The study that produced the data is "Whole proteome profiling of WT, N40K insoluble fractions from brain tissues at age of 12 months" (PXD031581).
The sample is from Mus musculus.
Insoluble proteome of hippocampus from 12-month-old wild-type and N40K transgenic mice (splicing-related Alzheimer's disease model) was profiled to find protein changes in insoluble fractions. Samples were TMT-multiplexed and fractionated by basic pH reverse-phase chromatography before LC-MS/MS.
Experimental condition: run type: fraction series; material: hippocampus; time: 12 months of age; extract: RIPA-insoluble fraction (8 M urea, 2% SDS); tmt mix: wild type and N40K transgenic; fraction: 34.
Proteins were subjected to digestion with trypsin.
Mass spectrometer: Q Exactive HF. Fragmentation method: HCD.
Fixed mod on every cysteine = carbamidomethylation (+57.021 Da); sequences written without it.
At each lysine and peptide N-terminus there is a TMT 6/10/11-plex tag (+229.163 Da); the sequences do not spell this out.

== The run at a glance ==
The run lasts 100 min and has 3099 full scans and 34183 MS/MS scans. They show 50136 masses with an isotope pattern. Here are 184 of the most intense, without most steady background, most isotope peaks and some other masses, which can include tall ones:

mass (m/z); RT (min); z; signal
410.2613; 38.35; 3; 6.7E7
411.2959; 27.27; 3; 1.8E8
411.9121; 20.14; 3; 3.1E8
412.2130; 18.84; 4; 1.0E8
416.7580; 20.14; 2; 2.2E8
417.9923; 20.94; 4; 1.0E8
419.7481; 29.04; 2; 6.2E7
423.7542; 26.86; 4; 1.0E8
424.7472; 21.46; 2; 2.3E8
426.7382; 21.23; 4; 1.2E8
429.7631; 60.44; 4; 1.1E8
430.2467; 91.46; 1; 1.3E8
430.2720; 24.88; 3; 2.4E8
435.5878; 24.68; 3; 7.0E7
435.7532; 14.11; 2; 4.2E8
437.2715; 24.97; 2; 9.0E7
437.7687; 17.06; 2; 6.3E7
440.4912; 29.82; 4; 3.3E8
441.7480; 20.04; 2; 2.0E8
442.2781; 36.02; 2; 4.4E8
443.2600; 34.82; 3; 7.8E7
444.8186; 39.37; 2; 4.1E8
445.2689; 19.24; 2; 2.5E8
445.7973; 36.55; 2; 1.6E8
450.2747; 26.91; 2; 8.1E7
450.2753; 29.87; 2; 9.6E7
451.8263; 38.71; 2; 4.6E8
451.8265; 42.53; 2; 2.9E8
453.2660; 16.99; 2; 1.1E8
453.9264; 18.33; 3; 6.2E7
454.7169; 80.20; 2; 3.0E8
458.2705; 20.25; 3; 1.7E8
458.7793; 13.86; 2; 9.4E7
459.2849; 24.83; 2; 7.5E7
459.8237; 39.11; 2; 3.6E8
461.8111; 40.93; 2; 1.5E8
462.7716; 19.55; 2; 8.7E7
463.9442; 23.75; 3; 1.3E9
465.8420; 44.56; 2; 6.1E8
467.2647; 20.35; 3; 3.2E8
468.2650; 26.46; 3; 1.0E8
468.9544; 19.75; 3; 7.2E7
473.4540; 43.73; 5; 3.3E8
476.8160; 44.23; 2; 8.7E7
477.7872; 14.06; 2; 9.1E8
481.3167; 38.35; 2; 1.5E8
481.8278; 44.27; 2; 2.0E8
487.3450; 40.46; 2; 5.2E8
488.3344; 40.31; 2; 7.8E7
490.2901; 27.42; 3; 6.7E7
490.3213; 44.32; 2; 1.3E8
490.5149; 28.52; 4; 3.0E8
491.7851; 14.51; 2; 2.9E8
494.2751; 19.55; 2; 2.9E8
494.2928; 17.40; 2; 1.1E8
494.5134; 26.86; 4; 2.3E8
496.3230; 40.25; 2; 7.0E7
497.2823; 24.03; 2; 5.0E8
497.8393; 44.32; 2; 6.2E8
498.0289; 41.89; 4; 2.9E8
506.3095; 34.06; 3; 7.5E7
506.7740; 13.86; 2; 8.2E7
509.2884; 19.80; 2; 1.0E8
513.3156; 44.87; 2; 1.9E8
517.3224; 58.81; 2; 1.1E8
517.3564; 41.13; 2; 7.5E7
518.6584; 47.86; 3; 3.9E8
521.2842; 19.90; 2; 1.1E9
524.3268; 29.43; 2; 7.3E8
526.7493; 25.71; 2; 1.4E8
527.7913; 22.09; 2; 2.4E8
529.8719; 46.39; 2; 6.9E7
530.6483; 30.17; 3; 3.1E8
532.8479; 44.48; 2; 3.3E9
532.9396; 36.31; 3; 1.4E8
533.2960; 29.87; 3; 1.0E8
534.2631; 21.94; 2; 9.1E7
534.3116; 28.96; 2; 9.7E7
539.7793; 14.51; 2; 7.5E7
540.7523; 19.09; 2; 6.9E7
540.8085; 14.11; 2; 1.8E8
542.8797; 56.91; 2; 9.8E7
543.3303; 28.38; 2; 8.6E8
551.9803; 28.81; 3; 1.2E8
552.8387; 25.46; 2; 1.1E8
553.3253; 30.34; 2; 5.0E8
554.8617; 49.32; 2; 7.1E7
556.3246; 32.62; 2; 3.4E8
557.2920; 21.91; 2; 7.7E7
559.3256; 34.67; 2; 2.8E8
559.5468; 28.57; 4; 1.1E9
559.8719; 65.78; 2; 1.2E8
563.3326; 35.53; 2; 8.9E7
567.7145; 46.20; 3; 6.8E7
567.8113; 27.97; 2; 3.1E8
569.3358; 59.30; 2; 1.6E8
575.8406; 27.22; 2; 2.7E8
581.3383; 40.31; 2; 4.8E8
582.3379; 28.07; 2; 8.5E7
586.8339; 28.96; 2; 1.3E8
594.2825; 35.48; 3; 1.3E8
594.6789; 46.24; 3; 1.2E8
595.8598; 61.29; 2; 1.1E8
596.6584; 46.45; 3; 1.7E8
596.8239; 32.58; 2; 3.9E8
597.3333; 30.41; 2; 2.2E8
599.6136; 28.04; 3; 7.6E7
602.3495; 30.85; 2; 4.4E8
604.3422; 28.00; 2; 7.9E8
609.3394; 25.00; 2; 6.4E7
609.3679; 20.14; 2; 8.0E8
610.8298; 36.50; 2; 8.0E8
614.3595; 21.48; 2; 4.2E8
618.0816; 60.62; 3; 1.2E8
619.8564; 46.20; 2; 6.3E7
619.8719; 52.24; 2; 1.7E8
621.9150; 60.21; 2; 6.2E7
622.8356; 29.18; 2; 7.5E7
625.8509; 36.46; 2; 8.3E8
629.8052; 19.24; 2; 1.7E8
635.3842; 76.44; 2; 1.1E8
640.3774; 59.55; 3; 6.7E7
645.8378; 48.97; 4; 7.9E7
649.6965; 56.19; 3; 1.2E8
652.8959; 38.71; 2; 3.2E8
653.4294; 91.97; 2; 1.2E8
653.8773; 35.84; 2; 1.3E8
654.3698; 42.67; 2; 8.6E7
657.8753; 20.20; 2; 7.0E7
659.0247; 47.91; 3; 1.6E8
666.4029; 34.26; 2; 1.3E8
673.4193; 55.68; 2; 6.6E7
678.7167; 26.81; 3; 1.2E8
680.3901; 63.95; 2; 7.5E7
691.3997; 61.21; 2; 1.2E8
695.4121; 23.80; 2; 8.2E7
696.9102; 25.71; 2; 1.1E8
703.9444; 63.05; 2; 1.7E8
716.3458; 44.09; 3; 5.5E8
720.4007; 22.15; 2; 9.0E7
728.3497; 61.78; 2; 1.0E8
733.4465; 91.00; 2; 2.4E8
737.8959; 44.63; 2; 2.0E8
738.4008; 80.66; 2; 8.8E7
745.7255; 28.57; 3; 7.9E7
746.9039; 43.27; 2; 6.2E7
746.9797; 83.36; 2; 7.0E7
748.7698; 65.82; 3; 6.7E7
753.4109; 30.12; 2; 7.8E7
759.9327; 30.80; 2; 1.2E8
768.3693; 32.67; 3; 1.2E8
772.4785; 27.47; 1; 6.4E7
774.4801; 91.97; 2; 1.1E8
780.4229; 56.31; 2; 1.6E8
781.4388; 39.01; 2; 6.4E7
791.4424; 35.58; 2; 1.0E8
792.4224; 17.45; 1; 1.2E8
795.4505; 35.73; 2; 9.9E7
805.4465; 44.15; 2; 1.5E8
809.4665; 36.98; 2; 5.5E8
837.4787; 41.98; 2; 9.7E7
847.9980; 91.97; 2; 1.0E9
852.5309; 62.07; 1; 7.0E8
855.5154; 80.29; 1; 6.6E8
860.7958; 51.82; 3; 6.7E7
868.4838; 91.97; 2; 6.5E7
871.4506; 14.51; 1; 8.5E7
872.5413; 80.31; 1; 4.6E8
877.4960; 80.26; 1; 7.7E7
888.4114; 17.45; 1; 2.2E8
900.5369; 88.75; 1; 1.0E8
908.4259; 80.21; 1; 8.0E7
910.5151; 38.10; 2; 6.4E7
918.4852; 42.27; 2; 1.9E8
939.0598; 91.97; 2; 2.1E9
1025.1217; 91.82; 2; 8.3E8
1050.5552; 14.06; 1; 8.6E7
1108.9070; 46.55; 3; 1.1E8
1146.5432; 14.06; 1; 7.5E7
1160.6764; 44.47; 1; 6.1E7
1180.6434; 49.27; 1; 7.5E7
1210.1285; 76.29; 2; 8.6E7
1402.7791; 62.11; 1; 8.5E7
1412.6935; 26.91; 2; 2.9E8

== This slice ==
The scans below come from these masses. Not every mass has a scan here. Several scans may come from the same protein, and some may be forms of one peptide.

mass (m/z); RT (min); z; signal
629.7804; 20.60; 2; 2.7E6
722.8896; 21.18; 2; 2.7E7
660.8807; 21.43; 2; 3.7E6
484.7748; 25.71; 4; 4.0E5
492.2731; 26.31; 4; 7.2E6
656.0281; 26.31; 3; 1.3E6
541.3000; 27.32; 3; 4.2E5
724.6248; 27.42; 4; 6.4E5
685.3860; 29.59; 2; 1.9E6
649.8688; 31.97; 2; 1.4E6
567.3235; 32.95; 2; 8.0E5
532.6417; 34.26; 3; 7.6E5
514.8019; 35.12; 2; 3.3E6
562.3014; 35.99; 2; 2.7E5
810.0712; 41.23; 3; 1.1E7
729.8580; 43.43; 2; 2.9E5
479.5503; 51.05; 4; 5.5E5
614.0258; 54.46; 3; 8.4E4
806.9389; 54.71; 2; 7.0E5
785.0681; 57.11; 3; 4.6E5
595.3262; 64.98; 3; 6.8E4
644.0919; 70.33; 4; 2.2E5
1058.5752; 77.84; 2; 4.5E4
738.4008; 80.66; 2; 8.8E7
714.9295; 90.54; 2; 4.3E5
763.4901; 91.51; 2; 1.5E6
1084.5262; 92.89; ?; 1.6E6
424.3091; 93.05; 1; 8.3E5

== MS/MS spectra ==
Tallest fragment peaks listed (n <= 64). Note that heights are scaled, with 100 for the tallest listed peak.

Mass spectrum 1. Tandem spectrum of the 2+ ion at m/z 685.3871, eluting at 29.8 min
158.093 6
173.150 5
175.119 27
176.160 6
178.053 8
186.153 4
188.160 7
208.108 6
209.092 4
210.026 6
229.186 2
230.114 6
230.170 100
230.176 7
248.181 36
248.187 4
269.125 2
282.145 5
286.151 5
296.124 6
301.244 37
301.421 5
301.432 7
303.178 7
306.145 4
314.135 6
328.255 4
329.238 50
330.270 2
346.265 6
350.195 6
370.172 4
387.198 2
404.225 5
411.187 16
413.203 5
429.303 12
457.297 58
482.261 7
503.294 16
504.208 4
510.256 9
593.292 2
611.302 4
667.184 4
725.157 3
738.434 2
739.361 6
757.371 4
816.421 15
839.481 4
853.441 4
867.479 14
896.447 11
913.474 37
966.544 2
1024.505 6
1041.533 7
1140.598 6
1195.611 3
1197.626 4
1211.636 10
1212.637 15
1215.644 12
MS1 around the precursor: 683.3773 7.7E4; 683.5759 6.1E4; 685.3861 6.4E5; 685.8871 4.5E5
Ion assignments:
175.119,y1 +R
303.178,y2 +Q
404.225,y3 +T
503.294,y4 +V
816.421,y7 +PSE
913.474,y8 +P
1041.533,y9 +Q
329.238,b1 +V
457.297,b2 +Q
738.434,b5 +PPS
867.479,b6 +E
966.544,b7 +V
158.093,y1-17
286.151,y2-17
387.198,y3-17
896.447,y8-17
1024.505,y9-17
301.244,a1
429.303,a2
839.481,a6
230.114,internal-TQ
282.145,internal-PPS
296.124,internal-PSE-18
314.135,internal-PSE
411.187,internal-PPSE
413.203,internal-PSEV
510.256,internal-PPSEV
611.302,internal-PPSEVT
230.170,cleaved tag
Top candidate: VQPPSEVTQR
Est. probability: 99%
Other candidates: n/a

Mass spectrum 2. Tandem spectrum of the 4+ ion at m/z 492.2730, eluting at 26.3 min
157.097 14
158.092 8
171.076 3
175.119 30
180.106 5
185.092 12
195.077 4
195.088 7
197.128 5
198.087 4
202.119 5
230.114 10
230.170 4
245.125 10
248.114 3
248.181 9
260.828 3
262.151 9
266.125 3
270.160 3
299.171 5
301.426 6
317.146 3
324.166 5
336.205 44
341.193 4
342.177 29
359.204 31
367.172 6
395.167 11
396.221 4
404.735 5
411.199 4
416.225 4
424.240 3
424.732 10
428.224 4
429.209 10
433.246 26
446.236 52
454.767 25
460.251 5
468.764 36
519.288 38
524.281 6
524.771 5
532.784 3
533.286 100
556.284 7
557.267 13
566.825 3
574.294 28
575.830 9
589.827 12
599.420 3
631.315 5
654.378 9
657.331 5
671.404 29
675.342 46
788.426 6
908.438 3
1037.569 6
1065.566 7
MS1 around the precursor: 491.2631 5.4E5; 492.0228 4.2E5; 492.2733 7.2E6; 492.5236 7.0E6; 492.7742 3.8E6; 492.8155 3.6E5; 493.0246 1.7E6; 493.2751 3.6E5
Ion assignments:
175.119,y1 +R
262.151,y2 +S
359.204,y3 +P
180.106,y3(2+)
446.236,y4 +S
574.294,y5 +Q
675.342,y6 +T
788.426,y7 +I
671.404,b4
336.205,b4(2+)
404.735,b5(2+) +H
270.160,b5(3+)
433.246,b6(2+) +G
468.764,b7(2+) +A
1065.566,b8 +E
533.286,b8(2+)
589.827,b9(2+) +I
158.092,y1-17
245.125,y2-17
341.193,y3-18
342.177,y3-17
428.224,y4-18
429.209,y4-17
556.284,y5-18
557.267,y5-17
657.331,y6-18
654.378,b4-17
396.221,b5-17(2+)
424.240,b6-18(2+)
424.732,b6-17(2+)
460.251,b7-17(2+)
524.281,b8-18(2+)
524.771,b8-17(2+)
1037.569,a8
157.097,internal-SP-28
185.092,internal-SP
195.088,internal-HG
202.119,internal-TQ-28
230.114,internal-TQ
266.125,internal-HGA
317.146,internal-TQS
395.167,internal-HGAE
230.170,cleaved tag
Top candidate: ARVDHGAEIITQSPSR
Est. probability: 99%
Other candidates: n/a

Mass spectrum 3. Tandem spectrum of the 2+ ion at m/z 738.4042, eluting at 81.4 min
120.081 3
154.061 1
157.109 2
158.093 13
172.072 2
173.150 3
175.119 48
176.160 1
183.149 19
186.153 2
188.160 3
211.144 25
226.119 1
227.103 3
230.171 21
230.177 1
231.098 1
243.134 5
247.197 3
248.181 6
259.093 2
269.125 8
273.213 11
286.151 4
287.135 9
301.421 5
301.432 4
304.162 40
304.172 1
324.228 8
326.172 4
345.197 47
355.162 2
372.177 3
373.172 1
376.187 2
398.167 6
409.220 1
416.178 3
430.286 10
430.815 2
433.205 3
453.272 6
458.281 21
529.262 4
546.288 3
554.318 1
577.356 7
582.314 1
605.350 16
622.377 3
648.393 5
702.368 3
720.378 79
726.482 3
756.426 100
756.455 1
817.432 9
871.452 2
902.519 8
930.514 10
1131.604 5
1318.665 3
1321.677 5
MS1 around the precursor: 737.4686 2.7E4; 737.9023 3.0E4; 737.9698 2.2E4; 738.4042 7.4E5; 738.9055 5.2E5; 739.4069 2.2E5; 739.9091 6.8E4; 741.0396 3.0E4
Ion assignments:
175.119,y1 +R
304.162,y2 +E
433.205,y3 +E
546.288,y4 +I
756.426,y6 +PI
871.452,y7 +D
1131.604,y9 +LF
345.197,b1 +D
458.281,b2 +L
605.350,b3 +F
720.378,b4 +D
817.432,b5 +P
930.514,b6 +I
157.109,y1-18
158.093,y1-17
286.151,y2-18
287.135,y2-17
416.178,y3-17
529.262,y4-17
702.368,b4-18
430.286,a2
577.356,a3
902.519,a6
183.149,internal-PI-28
211.144,internal-PI
231.098,internal-EE-28
243.134,internal-IE
259.093,internal-EE
324.228,internal-PII
326.172,internal-DPI
372.177,internal-IEE
376.187,internal-LFD
453.272,internal-PIIE
582.314,internal-PIIEE
120.081,imm. F
230.171,cleaved tag
Top candidate: DLFDPIIEER
Est. probability: 99%
Other candidates: n/a

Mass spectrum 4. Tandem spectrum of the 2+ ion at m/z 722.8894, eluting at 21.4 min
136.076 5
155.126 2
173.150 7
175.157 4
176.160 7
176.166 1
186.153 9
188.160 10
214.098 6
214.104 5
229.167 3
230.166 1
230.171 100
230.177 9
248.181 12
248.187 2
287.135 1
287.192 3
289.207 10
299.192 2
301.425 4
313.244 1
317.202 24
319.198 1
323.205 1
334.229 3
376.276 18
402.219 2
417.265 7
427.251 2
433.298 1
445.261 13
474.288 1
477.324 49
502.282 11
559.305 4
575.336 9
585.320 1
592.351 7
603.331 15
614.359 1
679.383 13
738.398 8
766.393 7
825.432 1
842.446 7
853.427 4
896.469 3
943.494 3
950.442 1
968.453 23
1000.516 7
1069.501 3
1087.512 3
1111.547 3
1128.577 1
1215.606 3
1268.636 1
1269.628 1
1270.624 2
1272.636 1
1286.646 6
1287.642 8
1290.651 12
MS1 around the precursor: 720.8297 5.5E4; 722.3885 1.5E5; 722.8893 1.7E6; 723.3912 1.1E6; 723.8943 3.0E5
Ion assignments:
376.276,y1 +K
477.324,y2 +T
592.351,y3 +D
679.383,y4 +S
842.446,y5 +Y
943.494,y6 +T
1000.516,y7 +G
1128.577,y8 +Q
317.202,b1 +S
445.261,b2 +Q
502.282,b3 +G
603.331,b4 +T
766.393,b5 +Y
853.427,b6 +S
968.453,b7 +D
1069.501,b8 +T
1111.547,y8-17
427.251,b2-18
585.320,b4-18
950.442,b7-18
289.207,a1
417.265,a2
474.288,a3
575.336,a4
738.398,a5
825.432,a6
287.135,internal-QGT
136.076,imm. Y
230.171,cleaved tag
Top candidate: SQGTYSDTK
Est. probability: 99%
Other candidates: n/a

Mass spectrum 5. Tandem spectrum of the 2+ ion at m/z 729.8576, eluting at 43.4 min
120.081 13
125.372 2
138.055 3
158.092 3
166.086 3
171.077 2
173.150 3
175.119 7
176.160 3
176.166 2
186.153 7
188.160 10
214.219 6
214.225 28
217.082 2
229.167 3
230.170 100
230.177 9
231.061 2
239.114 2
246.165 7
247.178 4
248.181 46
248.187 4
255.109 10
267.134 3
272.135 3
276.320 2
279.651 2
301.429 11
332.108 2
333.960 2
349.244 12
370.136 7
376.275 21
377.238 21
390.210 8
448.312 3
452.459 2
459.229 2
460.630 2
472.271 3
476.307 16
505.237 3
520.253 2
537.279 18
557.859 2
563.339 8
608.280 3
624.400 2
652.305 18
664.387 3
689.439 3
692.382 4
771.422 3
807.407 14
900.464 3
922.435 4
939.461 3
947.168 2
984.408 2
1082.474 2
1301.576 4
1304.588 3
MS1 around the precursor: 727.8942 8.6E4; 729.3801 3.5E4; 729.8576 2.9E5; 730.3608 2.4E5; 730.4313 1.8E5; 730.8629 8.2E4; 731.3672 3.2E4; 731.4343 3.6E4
Ion assignments:
166.086,y1 +F
267.134,y2 +T
537.279,y4 +RN
652.305,y5 +D
1082.474,y9
377.238,b1 +F
476.307,b2 +V
563.339,b3 +S
692.382,b4 +E
807.407,b5 +D
922.435,b6 +D
520.253,y4-17
349.244,a1
448.312,a2
664.387,a4
332.108,internal-SED
120.081,imm. F
230.170,cleaved tag
Top candidate: FVSEDDRNTF
Est. probability: 99%
Other candidates: n/a

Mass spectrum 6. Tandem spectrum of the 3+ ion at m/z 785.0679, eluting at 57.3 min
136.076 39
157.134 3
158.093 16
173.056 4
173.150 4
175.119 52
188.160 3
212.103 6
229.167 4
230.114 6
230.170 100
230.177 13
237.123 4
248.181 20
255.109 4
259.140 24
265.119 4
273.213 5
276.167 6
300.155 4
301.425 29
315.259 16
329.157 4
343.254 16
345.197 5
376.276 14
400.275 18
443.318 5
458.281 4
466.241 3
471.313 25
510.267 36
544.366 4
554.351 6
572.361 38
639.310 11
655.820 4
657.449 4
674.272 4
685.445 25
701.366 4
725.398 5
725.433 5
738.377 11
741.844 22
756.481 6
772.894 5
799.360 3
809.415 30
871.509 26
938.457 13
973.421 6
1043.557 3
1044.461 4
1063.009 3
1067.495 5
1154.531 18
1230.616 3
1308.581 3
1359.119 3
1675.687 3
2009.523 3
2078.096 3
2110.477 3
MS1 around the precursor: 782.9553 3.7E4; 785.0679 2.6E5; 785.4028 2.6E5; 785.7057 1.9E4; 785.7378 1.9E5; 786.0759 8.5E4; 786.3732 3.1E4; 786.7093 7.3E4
Ion assignments:
175.119,y1 +R
276.167,y2 +T
510.267,y4 +AY
639.310,y5 +E
738.377,y6 +V
809.415,y7 +A
938.457,y8 +E
1067.495,y9 +E
1154.531,y10 +S
655.820,y11(2+) +R
741.844,y13(2+) +GD
799.360,y14(2+) +N[+0.9840]
343.254,b1 +L
400.275,b2 +G
471.313,b3 +A
572.361,b4 +T
685.445,b5 +L
756.481,b6 +A
871.509,b7 +N[+0.9840]
1043.557,b9 +GD
772.894,b13(2+)
158.093,y1-17
259.140,y2-17
554.351,b4-18
315.259,a1
443.318,a3
544.366,a4
657.449,a5
173.056,internal-N[+0.9840]G
212.103,internal-GAT-18
230.114,internal-GAT
237.123,internal-YT-28
265.119,internal-YT
300.155,internal-LAN[+0.9840]
329.157,internal-GDR
136.076,imm. Y
230.170,cleaved tag
Top candidate: LGATLAN[+0.9840]GDRSEEAVEAYTR
Est. probability: 99%
Other candidates: n/a

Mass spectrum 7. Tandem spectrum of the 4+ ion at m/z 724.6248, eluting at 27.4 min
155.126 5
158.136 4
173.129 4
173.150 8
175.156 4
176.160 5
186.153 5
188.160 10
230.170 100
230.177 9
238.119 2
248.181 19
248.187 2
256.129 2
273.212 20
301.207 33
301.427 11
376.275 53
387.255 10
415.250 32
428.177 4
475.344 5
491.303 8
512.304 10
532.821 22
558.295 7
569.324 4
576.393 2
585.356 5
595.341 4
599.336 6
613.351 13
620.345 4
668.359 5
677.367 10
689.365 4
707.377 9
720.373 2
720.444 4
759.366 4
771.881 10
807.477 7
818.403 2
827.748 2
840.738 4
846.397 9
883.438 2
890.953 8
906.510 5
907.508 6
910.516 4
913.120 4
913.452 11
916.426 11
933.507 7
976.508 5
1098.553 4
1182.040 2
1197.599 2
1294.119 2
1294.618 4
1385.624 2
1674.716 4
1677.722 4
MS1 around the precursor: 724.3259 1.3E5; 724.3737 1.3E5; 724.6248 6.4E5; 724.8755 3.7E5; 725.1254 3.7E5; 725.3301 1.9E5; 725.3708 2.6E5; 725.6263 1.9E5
Ion assignments:
376.275,y1 +K
491.303,y2 +D
620.345,y3 +E
707.377,y4 +S
532.821,y5(2+) +K
677.367,y8(2+) +SSD
890.953,y13(2+)
827.748,y19(3+)
301.207,b1 +A
415.250,b2 +N
512.304,b3 +P
599.336,b4 +S
759.366,b5 +C
846.397,b6 +S
558.295,b8(2+) +IR
771.881,b13(2+)
916.426,b16(2+) +SSD
840.738,b20(3+)
689.365,y4-18
668.359,y8-18(2+)
1098.553,b8-17
273.212,a1
387.255,a2
818.403,a6
720.373,precursor-17(4+)
238.119,internal-PGT-18
256.129,internal-PGT
428.177,internal-PGTGD
230.170,cleaved tag
Top candidate: ANPSCSIRPGTGDSSDKSEDK
Est. probability: 99%
Other candidates: n/a

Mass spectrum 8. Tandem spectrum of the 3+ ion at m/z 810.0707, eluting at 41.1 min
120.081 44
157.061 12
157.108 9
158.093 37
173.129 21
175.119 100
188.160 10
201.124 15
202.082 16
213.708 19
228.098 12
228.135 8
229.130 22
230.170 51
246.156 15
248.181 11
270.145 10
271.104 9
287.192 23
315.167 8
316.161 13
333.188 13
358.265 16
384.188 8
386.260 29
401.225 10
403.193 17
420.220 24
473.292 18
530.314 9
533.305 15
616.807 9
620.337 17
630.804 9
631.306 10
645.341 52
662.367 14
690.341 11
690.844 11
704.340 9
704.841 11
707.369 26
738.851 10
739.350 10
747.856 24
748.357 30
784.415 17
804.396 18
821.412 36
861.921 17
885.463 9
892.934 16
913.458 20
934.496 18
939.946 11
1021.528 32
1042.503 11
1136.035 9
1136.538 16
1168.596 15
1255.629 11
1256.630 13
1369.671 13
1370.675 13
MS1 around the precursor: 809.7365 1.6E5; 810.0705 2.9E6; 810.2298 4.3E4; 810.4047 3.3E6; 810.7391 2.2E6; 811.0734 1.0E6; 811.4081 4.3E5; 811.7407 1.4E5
Ion assignments:
175.119,y1 +R
246.156,y2 +A
333.188,y3 +S
420.220,y4 +S
533.305,y5 +I
620.337,y6 +S
707.369,y7 +S
821.412,y8 +N
934.496,y9 +L
1021.528,y10 +S
1168.596,y11 +F
1255.629,y12 +S
1369.671,y13 +N
287.192,b1 +G
386.260,b2 +V
473.292,b3 +S
530.314,b4 +G
645.341,b5 +D
401.225,b6(2+) +R
630.804,b10(2+)
704.340,b11(2+) +F
747.856,b12(2+) +S
804.396,b13(2+) +L
157.108,y1-18
158.093,y1-17
229.130,y2-17
316.161,y3-17
403.193,y4-17
690.341,y7-17
784.415,b6-17
913.458,b7-17
1042.503,b8-17
738.851,b12-18(2+)
939.946,b16-17(2+)
358.265,a2
173.129,internal-SL-28
201.124,internal-SL
202.082,internal-NS
228.135,internal-LN
315.167,internal-SLN
120.081,imm. F
230.170,cleaved tag
631.306,b10(2+)+i
704.841,b11(2+)+i
739.350,b12-18(2+)+i
748.357,b12(2+)+i
1256.630,y12+i
1370.675,y13+i
Top candidate: GVSGDREENSFSLNSSISSAR
Est. probability: 99%
Other candidates: n/a

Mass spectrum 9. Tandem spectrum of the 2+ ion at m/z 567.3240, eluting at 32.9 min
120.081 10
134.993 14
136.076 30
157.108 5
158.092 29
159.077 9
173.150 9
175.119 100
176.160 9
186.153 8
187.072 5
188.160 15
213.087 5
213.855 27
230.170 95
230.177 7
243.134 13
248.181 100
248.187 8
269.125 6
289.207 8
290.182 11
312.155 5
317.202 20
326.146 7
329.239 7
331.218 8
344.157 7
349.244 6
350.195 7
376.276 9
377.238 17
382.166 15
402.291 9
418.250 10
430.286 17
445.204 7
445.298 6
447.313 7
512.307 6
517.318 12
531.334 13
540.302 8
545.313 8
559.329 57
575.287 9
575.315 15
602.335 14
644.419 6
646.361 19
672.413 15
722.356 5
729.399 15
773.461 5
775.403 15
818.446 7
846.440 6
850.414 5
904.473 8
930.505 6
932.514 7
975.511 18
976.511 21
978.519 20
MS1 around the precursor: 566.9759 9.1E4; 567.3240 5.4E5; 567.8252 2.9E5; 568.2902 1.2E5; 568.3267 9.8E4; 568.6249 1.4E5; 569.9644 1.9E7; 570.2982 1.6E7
Ion assignments:
175.119,y1 +R
575.315,y5
317.202,b1 +S
430.286,b2 +L
559.329,b3 +E
672.413,b4 +I
773.461,b5 +T
157.108,y1-18
158.092,y1-17
344.157,y3-17
445.204,y4-17
289.207,a1
402.291,a2
531.334,a3
644.419,a4
230.170,cleaved tag
Top candidate: SLEITGER
Est. probability: 99%
Other candidates: n/a

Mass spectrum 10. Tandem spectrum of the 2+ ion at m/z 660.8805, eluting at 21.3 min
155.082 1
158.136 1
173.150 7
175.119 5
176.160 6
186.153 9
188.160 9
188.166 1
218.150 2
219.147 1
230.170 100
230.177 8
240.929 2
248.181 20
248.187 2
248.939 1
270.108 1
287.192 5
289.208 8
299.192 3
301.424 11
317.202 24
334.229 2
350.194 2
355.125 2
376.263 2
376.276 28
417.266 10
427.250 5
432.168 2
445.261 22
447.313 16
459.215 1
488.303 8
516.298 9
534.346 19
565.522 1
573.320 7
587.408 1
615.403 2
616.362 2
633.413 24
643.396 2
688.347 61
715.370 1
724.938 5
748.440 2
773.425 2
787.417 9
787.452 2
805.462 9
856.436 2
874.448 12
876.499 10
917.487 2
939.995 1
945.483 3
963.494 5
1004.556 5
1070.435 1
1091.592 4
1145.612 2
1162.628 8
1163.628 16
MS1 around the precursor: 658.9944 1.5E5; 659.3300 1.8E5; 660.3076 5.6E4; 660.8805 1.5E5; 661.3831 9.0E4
Ion assignments:
376.276,y1 +K
447.313,y2 +A
534.346,y3 +S
633.413,y4 +V
748.440,y5 +D
805.462,y6 +G
876.499,y7 +A
1004.556,y8 +Q
317.202,b1 +S
445.261,b2 +Q
516.298,b3 +A
573.320,b4 +G
688.347,b5 +D
787.417,b6 +V
874.448,b7 +S
945.483,b8 +A
615.403,y4-18
787.452,y6-18
427.250,b2-18
856.436,b7-18
289.208,a1
417.266,a2
488.303,a3
917.487,a8
230.170,cleaved tag
Top candidate: SQAGDVSAK
Est. probability: 99%
Other candidates: n/a

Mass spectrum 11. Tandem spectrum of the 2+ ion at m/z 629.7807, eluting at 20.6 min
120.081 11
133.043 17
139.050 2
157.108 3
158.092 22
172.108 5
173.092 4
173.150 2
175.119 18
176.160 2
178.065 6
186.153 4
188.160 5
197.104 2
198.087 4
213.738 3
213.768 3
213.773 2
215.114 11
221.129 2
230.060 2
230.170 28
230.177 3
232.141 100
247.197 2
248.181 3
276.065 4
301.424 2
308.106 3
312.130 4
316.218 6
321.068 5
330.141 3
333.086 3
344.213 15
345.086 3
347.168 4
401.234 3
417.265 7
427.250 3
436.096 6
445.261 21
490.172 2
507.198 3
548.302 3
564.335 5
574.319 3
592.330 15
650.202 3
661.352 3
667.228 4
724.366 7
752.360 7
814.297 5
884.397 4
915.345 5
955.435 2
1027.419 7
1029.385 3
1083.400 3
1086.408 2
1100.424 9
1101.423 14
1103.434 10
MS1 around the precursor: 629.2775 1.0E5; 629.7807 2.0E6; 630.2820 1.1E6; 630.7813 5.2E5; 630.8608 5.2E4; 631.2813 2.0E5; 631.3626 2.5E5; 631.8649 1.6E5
Ion assignments:
175.119,y1 +R
232.141,y2 +G
347.168,y3 +D
507.198,y4 +C
667.228,y5 +C
814.297,y6 +F
915.345,y7 +T
344.213,b1 +N
445.261,b2 +T
592.330,b3 +F
752.360,b4 +C
1027.419,b6 +CD
157.108,y1-18
158.092,y1-17
215.114,y2-17
330.141,y3-17
490.172,y4-17
650.202,y5-17
427.250,b2-18
574.319,b3-18
316.218,a1
417.265,a2
564.335,a3
724.366,a4
276.065,internal-CD
308.106,internal-FC
321.068,internal-CC
333.086,internal-CDG
436.096,internal-CCD
120.081,imm. F
133.043,imm. C(cam)
230.170,cleaved tag
Top candidate: NTFCCDGR
Est. probability: 99%
Other candidates: n/a

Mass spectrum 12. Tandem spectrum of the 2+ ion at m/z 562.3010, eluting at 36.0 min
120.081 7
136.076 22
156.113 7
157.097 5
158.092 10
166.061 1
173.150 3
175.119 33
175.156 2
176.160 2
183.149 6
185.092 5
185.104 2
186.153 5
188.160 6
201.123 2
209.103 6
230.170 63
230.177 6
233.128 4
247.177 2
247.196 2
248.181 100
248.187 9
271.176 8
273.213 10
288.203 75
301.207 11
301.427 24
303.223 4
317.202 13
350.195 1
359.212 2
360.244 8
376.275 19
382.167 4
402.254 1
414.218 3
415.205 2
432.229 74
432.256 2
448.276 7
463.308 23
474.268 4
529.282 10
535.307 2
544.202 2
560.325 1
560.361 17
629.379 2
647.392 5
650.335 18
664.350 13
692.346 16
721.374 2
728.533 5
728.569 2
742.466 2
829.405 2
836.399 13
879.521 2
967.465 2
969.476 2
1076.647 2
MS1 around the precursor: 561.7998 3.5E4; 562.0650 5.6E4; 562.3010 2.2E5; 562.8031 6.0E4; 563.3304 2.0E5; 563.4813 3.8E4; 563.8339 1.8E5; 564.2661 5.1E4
Ion assignments:
175.119,y1 +R
288.203,y2 +L
474.268,y4 +AD
301.207,b1 +A
448.276,b2 +F
535.307,b3 +S
650.335,b4 +D
721.374,b5 +A
836.399,b6 +D
158.092,y1-17
271.176,y2-17
273.213,a1
120.081,imm. F
230.170,cleaved tag
Top candidate: AFSDADLR
Est. probability: 99%
Other candidates: n/a

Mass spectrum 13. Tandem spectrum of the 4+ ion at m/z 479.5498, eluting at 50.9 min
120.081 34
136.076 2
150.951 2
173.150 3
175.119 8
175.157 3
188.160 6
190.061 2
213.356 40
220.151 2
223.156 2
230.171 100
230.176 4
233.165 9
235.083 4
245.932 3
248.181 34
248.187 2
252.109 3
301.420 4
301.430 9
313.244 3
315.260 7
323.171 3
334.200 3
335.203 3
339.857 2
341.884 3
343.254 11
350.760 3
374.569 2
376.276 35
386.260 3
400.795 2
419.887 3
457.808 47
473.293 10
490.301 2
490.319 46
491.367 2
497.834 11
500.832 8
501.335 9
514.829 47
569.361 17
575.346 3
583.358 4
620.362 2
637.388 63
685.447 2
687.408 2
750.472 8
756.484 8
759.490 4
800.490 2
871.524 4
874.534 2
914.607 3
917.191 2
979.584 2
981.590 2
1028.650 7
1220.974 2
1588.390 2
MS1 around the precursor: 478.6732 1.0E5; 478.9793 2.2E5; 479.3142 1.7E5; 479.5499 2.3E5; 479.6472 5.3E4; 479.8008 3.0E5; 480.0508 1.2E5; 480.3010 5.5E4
Ion assignments:
376.276,y1 +K
490.319,y2 +N
637.388,y3 +F
750.472,y4 +L
343.254,b1 +I
350.760,b2(2+) +K
914.607,b4 +VD
457.808,b4(2+)
1028.650,b5 +N
514.829,b5(2+)
583.358,b6(2+) +H
473.293,y2-17
620.362,y3-17
315.260,a1
252.109,internal-NH
120.081,imm. F
230.171,cleaved tag
Top candidate: IKVDNHLFNK
Est. probability: 99%
Other candidates: n/a

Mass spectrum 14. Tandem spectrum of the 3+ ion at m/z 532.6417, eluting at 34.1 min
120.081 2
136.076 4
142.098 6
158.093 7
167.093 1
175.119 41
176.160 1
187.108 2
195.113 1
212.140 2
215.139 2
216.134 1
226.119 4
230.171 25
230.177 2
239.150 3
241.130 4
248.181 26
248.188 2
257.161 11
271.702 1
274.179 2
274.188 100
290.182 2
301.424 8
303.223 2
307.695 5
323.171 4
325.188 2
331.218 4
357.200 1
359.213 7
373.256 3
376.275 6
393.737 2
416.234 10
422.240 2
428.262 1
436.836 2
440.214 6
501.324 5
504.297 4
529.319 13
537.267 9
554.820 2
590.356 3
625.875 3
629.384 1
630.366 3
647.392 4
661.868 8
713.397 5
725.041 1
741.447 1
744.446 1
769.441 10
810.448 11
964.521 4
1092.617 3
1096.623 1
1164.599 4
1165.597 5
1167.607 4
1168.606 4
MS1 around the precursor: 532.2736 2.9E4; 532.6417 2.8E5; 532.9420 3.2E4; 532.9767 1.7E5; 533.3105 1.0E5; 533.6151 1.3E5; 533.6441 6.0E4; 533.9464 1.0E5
Ion assignments:
175.119,y1 +R
274.188,y2 +V
195.113,y3(2+) +D
713.397,y6 +PQV
357.200,y6(2+)
810.448,y7 +P
359.213,b1 +E
416.234,b2 +G
529.319,b3 +I
630.366,b4 +T
393.737,b5(2+) +R
554.820,b8(2+) +PPQ
661.868,b10(2+) +VD
158.093,y1-17
257.161,y2-17
769.441,b5-17
331.218,a1
501.324,a3
215.139,internal-IT
226.119,internal-PQ
323.171,internal-PPQ
325.188,internal-PQV
422.240,internal-PPQV
428.262,internal-GITR
440.214,internal-PQVD
537.267,internal-PPQVD
230.171,cleaved tag
Top candidate: EGITRPPQVDVR
Est. probability: 99%
Other candidates: n/a

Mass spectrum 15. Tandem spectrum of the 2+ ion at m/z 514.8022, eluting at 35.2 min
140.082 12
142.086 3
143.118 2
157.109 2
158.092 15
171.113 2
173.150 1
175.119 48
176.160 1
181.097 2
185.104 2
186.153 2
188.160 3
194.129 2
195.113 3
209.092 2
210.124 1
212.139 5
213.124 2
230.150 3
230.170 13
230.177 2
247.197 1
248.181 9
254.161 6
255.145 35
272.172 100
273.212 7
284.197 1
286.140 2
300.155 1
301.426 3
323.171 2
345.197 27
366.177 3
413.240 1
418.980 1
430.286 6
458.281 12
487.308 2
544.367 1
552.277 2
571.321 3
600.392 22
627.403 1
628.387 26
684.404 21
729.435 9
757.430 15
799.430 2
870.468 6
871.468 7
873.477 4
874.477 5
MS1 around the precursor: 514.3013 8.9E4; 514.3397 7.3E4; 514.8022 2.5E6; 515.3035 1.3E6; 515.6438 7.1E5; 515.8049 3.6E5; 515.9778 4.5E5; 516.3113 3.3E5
Ion assignments:
175.119,y1 +R
272.172,y2 +P
571.321,y5 +GLE
684.404,y6 +L
345.197,b1 +D
458.281,b2 +L
628.387,b4 +GL
757.430,b5 +E
157.109,y1-18
158.092,y1-17
254.161,y2-18
255.145,y2-17
430.286,a2
487.308,a3
600.392,a4
729.435,a5
143.118,internal-LG-28
171.113,internal-LG
284.197,internal-LGL
300.155,internal-GLE
413.240,internal-LGLE
230.170,cleaved tag
Top candidate: DLGLEPR
Est. probability: 95%
Other candidates: n/a

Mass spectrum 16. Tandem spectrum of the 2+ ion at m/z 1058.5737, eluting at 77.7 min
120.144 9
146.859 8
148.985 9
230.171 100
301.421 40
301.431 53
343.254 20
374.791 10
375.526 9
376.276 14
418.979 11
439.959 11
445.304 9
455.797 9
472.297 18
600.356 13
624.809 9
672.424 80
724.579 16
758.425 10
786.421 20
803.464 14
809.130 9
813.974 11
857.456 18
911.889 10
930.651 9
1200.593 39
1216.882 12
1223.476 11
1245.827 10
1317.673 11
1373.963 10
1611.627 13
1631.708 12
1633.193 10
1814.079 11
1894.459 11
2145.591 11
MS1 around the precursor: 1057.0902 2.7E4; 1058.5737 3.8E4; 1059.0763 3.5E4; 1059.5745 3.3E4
Ion assignments:
376.276,y1 +K
672.424,y4 +PAQ
803.464,y5 +M
343.254,b1 +L
472.297,b2 +E
600.356,b3 +Q
786.421,b5 +GQ[+0.9840]
857.456,b6 +A
1200.593,b9 +IDD
758.425,a5
230.171,cleaved tag
Top candidate: LEQGQ[+0.9840]AIDDLMPAQK
Est. probability: 95%
Other candidates: n/a

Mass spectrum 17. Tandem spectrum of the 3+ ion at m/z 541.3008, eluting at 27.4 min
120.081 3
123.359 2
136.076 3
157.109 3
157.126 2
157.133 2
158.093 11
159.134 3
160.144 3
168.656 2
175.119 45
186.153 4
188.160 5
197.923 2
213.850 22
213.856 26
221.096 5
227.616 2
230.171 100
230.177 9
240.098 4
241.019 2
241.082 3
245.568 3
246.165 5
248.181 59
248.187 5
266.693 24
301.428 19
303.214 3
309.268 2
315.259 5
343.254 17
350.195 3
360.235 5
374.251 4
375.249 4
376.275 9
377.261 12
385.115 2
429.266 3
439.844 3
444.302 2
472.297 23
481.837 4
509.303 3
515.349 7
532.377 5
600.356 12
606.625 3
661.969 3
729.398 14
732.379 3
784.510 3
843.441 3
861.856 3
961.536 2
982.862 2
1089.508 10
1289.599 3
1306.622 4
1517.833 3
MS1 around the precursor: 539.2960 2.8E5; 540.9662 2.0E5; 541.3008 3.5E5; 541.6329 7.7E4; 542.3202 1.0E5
Ion assignments:
175.119,y1 +R
532.377,y2 +K
266.693,y2(2+)
343.254,b1 +L
472.297,b2 +E
600.356,b3 +Q
729.398,b4 +E
843.441,b5 +N
1089.508,b7 +MD
157.109,y1-18
158.093,y1-17
515.349,y2-17
315.259,a1
444.302,a2
230.171,cleaved tag
Top candidate: LEQENMDKR selected as M+1
Est. probability: 99%
Other candidates: n/a

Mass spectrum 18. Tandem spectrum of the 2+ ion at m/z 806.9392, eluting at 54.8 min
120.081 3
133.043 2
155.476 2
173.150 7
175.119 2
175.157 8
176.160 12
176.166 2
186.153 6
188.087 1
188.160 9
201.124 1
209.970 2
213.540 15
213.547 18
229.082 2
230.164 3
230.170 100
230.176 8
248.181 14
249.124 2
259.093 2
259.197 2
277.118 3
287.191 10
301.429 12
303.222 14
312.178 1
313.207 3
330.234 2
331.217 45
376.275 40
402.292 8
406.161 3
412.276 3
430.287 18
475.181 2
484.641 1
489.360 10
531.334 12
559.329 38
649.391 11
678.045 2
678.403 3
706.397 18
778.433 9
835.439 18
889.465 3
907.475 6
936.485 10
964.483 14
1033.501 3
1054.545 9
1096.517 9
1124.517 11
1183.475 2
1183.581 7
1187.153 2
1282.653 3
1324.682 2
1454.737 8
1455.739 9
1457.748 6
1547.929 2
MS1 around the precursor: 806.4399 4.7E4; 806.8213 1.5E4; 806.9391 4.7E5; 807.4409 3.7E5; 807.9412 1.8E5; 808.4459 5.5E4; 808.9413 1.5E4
Ion assignments:
376.275,y1 +K
489.360,y2 +I
649.391,y3 +C
778.433,y4 +E
907.475,y5 +E
1054.545,y6 +F
1183.581,y7 +E
1282.653,y8 +V
331.217,b1 +T
430.287,b2 +V
559.329,b3 +E
706.397,b4 +F
835.439,b5 +E
964.483,b6 +E
1124.517,b7 +C
889.465,y5-18
412.276,b2-18
303.222,a1
402.292,a2
531.334,a3
678.403,a4
936.485,a6
1096.517,a7
249.124,internal-EF-28
259.093,internal-EE
277.118,internal-EF
406.161,internal-EFE
120.081,imm. F
133.043,imm. C(cam)
230.170,cleaved tag
Top candidate: TVEFEECIK
Est. probability: 99%
Other candidates: n/a

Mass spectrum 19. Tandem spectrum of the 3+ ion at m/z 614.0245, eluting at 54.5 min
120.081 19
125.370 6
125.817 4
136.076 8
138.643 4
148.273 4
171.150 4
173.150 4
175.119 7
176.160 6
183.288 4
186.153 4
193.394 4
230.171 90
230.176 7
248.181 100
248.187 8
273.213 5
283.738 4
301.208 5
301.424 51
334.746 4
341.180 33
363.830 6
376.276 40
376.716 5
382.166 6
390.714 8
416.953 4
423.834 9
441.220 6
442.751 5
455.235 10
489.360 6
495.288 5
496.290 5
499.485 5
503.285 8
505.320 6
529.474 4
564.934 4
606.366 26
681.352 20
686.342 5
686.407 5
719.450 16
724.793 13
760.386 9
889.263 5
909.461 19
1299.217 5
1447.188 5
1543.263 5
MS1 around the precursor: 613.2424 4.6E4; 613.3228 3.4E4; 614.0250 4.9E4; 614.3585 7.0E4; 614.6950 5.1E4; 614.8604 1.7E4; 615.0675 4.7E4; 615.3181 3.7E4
Ion assignments:
376.276,y1 +K
505.320,y2 +E
606.366,y3 +T
719.450,y4 +L
495.288,b2 +QH
681.352,b4 +AD
341.180,b4(2+)
390.714,b5(2+) +V
909.461,b6 +E
455.235,b6(2+)
230.171,cleaved tag
Top candidate: QHADVEVILTEK
Est. probability: 99%
Other candidates: n/a

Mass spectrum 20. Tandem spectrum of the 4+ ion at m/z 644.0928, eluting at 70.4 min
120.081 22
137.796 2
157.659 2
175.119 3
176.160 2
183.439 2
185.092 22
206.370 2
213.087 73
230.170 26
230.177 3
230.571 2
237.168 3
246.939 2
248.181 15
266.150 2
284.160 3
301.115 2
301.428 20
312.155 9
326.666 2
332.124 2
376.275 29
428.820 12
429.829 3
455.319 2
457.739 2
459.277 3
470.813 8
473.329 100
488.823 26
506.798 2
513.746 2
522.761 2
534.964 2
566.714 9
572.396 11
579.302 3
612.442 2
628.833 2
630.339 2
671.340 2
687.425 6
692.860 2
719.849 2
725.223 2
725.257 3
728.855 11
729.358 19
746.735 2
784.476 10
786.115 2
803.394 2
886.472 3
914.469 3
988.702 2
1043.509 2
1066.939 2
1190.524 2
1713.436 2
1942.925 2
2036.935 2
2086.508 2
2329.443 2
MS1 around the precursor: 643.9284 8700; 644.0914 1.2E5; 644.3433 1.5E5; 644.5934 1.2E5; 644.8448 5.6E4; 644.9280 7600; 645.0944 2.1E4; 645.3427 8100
Ion assignments:
376.275,y1 +K
473.329,y2 +P
237.168,y2(2+)
572.396,y3 +V
687.425,y4 +D
784.476,y5 +P
630.339,b3 +DRE
914.469,b5 +FH
457.739,b5(2+)
1043.509,b6 +E
671.340,b9(2+) +LQG
728.855,b10(2+) +D
455.319,y2-18
513.746,b6-17(2+)
719.849,b10-18(2+)
886.472,a5
266.150,internal-SVP-18
284.160,internal-SVP
301.115,internal-QGD
312.155,internal-VPD
120.081,imm. F
230.170,cleaved tag
729.358,b10(2+)+i
Top candidate: DREFHELQGDFSVPDVPK
Est. probability: 99%
Other candidates: n/a

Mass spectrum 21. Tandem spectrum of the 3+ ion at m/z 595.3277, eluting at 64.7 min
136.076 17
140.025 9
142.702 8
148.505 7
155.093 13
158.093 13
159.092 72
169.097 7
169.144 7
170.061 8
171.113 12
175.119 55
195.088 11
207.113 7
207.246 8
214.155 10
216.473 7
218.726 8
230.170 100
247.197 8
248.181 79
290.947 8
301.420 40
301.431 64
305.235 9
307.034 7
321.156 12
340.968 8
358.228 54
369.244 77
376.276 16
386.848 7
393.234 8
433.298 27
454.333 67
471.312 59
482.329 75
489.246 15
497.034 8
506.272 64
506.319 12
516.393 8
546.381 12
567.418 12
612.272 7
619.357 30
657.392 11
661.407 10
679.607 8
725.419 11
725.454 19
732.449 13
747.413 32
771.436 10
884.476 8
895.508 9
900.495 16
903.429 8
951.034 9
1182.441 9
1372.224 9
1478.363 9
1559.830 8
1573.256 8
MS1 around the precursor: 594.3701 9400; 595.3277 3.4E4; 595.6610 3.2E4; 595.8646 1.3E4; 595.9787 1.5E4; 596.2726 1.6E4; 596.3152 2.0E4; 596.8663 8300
Ion assignments:
175.119,y1 +R
506.272,y4 +PAY
619.357,y5 +I
747.413,y6 +Q
884.476,y7 +H
358.228,b1 +Q
471.312,b2 +L
657.392,b3 +W
900.495,b5 +WG
158.093,y1-17
321.156,y2-17
489.246,y4-17
136.076,imm. Y
159.092,imm. W
230.170,cleaved tag
Top candidate: QLWWGHQIPAYR
Est. probability: 99%
Other candidates: n/a

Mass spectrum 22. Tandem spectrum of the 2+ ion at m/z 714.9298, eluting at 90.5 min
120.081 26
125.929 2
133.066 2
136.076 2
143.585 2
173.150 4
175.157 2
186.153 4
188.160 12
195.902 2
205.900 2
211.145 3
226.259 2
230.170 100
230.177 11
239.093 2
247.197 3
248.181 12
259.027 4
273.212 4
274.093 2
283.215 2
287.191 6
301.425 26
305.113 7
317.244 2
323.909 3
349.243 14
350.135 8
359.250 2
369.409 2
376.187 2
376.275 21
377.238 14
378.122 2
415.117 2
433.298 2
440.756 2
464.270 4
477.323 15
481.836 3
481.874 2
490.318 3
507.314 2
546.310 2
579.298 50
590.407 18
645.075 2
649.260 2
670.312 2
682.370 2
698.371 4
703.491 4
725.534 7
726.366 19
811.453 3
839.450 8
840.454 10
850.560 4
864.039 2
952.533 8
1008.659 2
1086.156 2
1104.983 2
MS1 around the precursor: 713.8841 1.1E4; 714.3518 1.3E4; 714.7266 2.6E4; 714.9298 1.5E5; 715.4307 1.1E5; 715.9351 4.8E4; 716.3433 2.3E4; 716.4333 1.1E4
Ion assignments:
376.275,y1 +K
477.323,y2 +T
590.407,y3 +L
703.491,y4 +L
850.560,y5 +F
377.238,b1 +F
464.270,b2 +S
579.298,b3 +D
726.366,b4 +F
839.450,b5 +L
952.533,b6 +L
359.250,y1-17
349.243,a1
698.371,a4
811.453,a5
350.135,internal-SDF
376.187,internal-DFL
120.081,imm. F
230.170,cleaved tag
Top candidate: FSDFLLTK
Est. probability: 99%
Other candidates: n/a

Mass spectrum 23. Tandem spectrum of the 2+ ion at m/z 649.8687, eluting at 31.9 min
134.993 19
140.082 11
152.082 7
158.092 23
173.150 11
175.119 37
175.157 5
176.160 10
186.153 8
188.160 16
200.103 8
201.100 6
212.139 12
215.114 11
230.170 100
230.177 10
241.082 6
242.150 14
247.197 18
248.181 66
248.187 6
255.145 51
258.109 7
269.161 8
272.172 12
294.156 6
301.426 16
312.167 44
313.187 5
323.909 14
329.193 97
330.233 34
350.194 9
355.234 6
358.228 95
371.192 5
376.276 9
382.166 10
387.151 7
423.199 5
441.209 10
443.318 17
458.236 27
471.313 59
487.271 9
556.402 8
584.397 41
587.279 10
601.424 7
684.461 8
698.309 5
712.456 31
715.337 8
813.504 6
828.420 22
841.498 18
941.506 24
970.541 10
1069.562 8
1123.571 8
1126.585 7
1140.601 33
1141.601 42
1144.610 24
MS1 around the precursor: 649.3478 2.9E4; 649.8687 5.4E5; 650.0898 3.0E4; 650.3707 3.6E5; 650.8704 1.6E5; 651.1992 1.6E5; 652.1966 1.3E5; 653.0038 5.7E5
Ion assignments:
175.119,y1 +R
272.172,y2 +P
329.193,y3 +G
458.236,y4 +E
587.279,y5 +E
715.337,y6 +Q
828.420,y7 +L
941.506,y8 +I
358.228,b1 +Q
471.313,b2 +I
584.397,b3 +L
712.456,b4 +Q
841.498,b5 +E
970.541,b6 +E
158.092,y1-17
255.145,y2-17
312.167,y3-17
441.209,y4-17
698.309,y6-17
330.233,a1
443.318,a2
556.402,a3
684.461,a4
813.504,a5
242.150,internal-LQ
258.109,internal-QE
355.234,internal-ILQ
371.192,internal-LQE
387.151,internal-QEE
230.170,cleaved tag
Top candidate: QILQEEGPR
Est. probability: 99%
Other candidates: n/a

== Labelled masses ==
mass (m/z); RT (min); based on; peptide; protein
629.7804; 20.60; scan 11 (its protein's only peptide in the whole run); NTFCCDGR; Zdhhc9 (rests on one peptide)
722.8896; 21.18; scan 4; SQGTYSDTK; Map2
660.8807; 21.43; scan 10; SQAGDVSAK; Asap1
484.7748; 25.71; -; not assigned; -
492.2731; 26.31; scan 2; ARVDHGAEIITQSPSR; Map2
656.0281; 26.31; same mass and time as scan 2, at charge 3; ARVDHGAEIITQSPSR; Map2
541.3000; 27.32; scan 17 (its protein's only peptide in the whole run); LEQENMDKR selected as M+1; Zc3h13 (rests on one peptide)
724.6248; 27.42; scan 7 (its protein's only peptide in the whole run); ANPSCSIRPGTGDSSDKSEDK; Znf385b (rests on one peptide)
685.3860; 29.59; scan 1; VQPPSEVTQR; Asap1
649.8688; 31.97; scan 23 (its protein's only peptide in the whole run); QILQEEGPR; Slc25a19 (rests on one peptide)
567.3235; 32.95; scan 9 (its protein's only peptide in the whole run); SLEITGER; Zc3h13 (rests on one peptide)
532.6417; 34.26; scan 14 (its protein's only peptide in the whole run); EGITRPPQVDVR; Scaf8 (rests on one peptide)
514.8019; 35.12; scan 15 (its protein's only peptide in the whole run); DLGLEPR; Ddx28 (rests on one peptide)
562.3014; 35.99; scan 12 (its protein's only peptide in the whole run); AFSDADLR; Cyp4x1 (rests on one peptide)
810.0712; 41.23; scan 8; GVSGDREENSFSLNSSISSAR; Map2
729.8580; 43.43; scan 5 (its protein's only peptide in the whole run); FVSEDDRNTF; Hspa4 (rests on one peptide)
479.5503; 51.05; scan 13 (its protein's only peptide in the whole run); IKVDNHLFNK; Pip4k2b (or a close relative) (rests on one peptide)
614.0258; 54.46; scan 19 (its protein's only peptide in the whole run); QHADVEVILTEK; Setd2 (rests on one peptide)
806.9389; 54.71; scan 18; TVEFEECIK; Acap3
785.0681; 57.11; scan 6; LGATLAN[+0.9840]GDRSEEAVEAYTR; Pex5l
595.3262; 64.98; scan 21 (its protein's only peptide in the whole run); QLWWGHQIPAYR; Vars2 (rests on one peptide)
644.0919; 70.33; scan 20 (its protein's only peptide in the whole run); DREFHELQGDFSVPDVPK; Vps39 (rests on one peptide)
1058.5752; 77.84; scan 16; LEQGQ[+0.9840]AIDDLMPAQK; Ckb
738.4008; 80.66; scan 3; DLFDPIIEER; Ckb
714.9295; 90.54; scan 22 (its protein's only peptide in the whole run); FSDFLLTK; Ythdc2 (rests on one peptide)
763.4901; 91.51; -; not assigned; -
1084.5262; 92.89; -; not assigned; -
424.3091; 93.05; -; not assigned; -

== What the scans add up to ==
- Scans 1 and 10: 2 peptides of Arf-GAP with SH3 domain, ANK repeat and PH domain-containing protein 1 (Asap1, Q9QWY8). These scans cover residues 1020-1038 of its 1147 residues.
- Scans 2, 4 and 8: 3 peptides of Microtubule-associated protein 2 (Map2, P20357). These scans cover residues 63-71, 1558-1578 and 1771-1786 of its 1828 residues.
- Scans 3 and 16: 2 peptides of Creatine kinase B-type (Ckb, Q04447). These scans cover residues 87-96 and 367-381 of its 381 residues.
- Scans 9 and 17: 2 peptides of Zinc finger CCCH domain-containing protein 13 (Zc3h13, E9Q784). These scans cover residues 180-188 and 1305-1312 of its 1729 residues.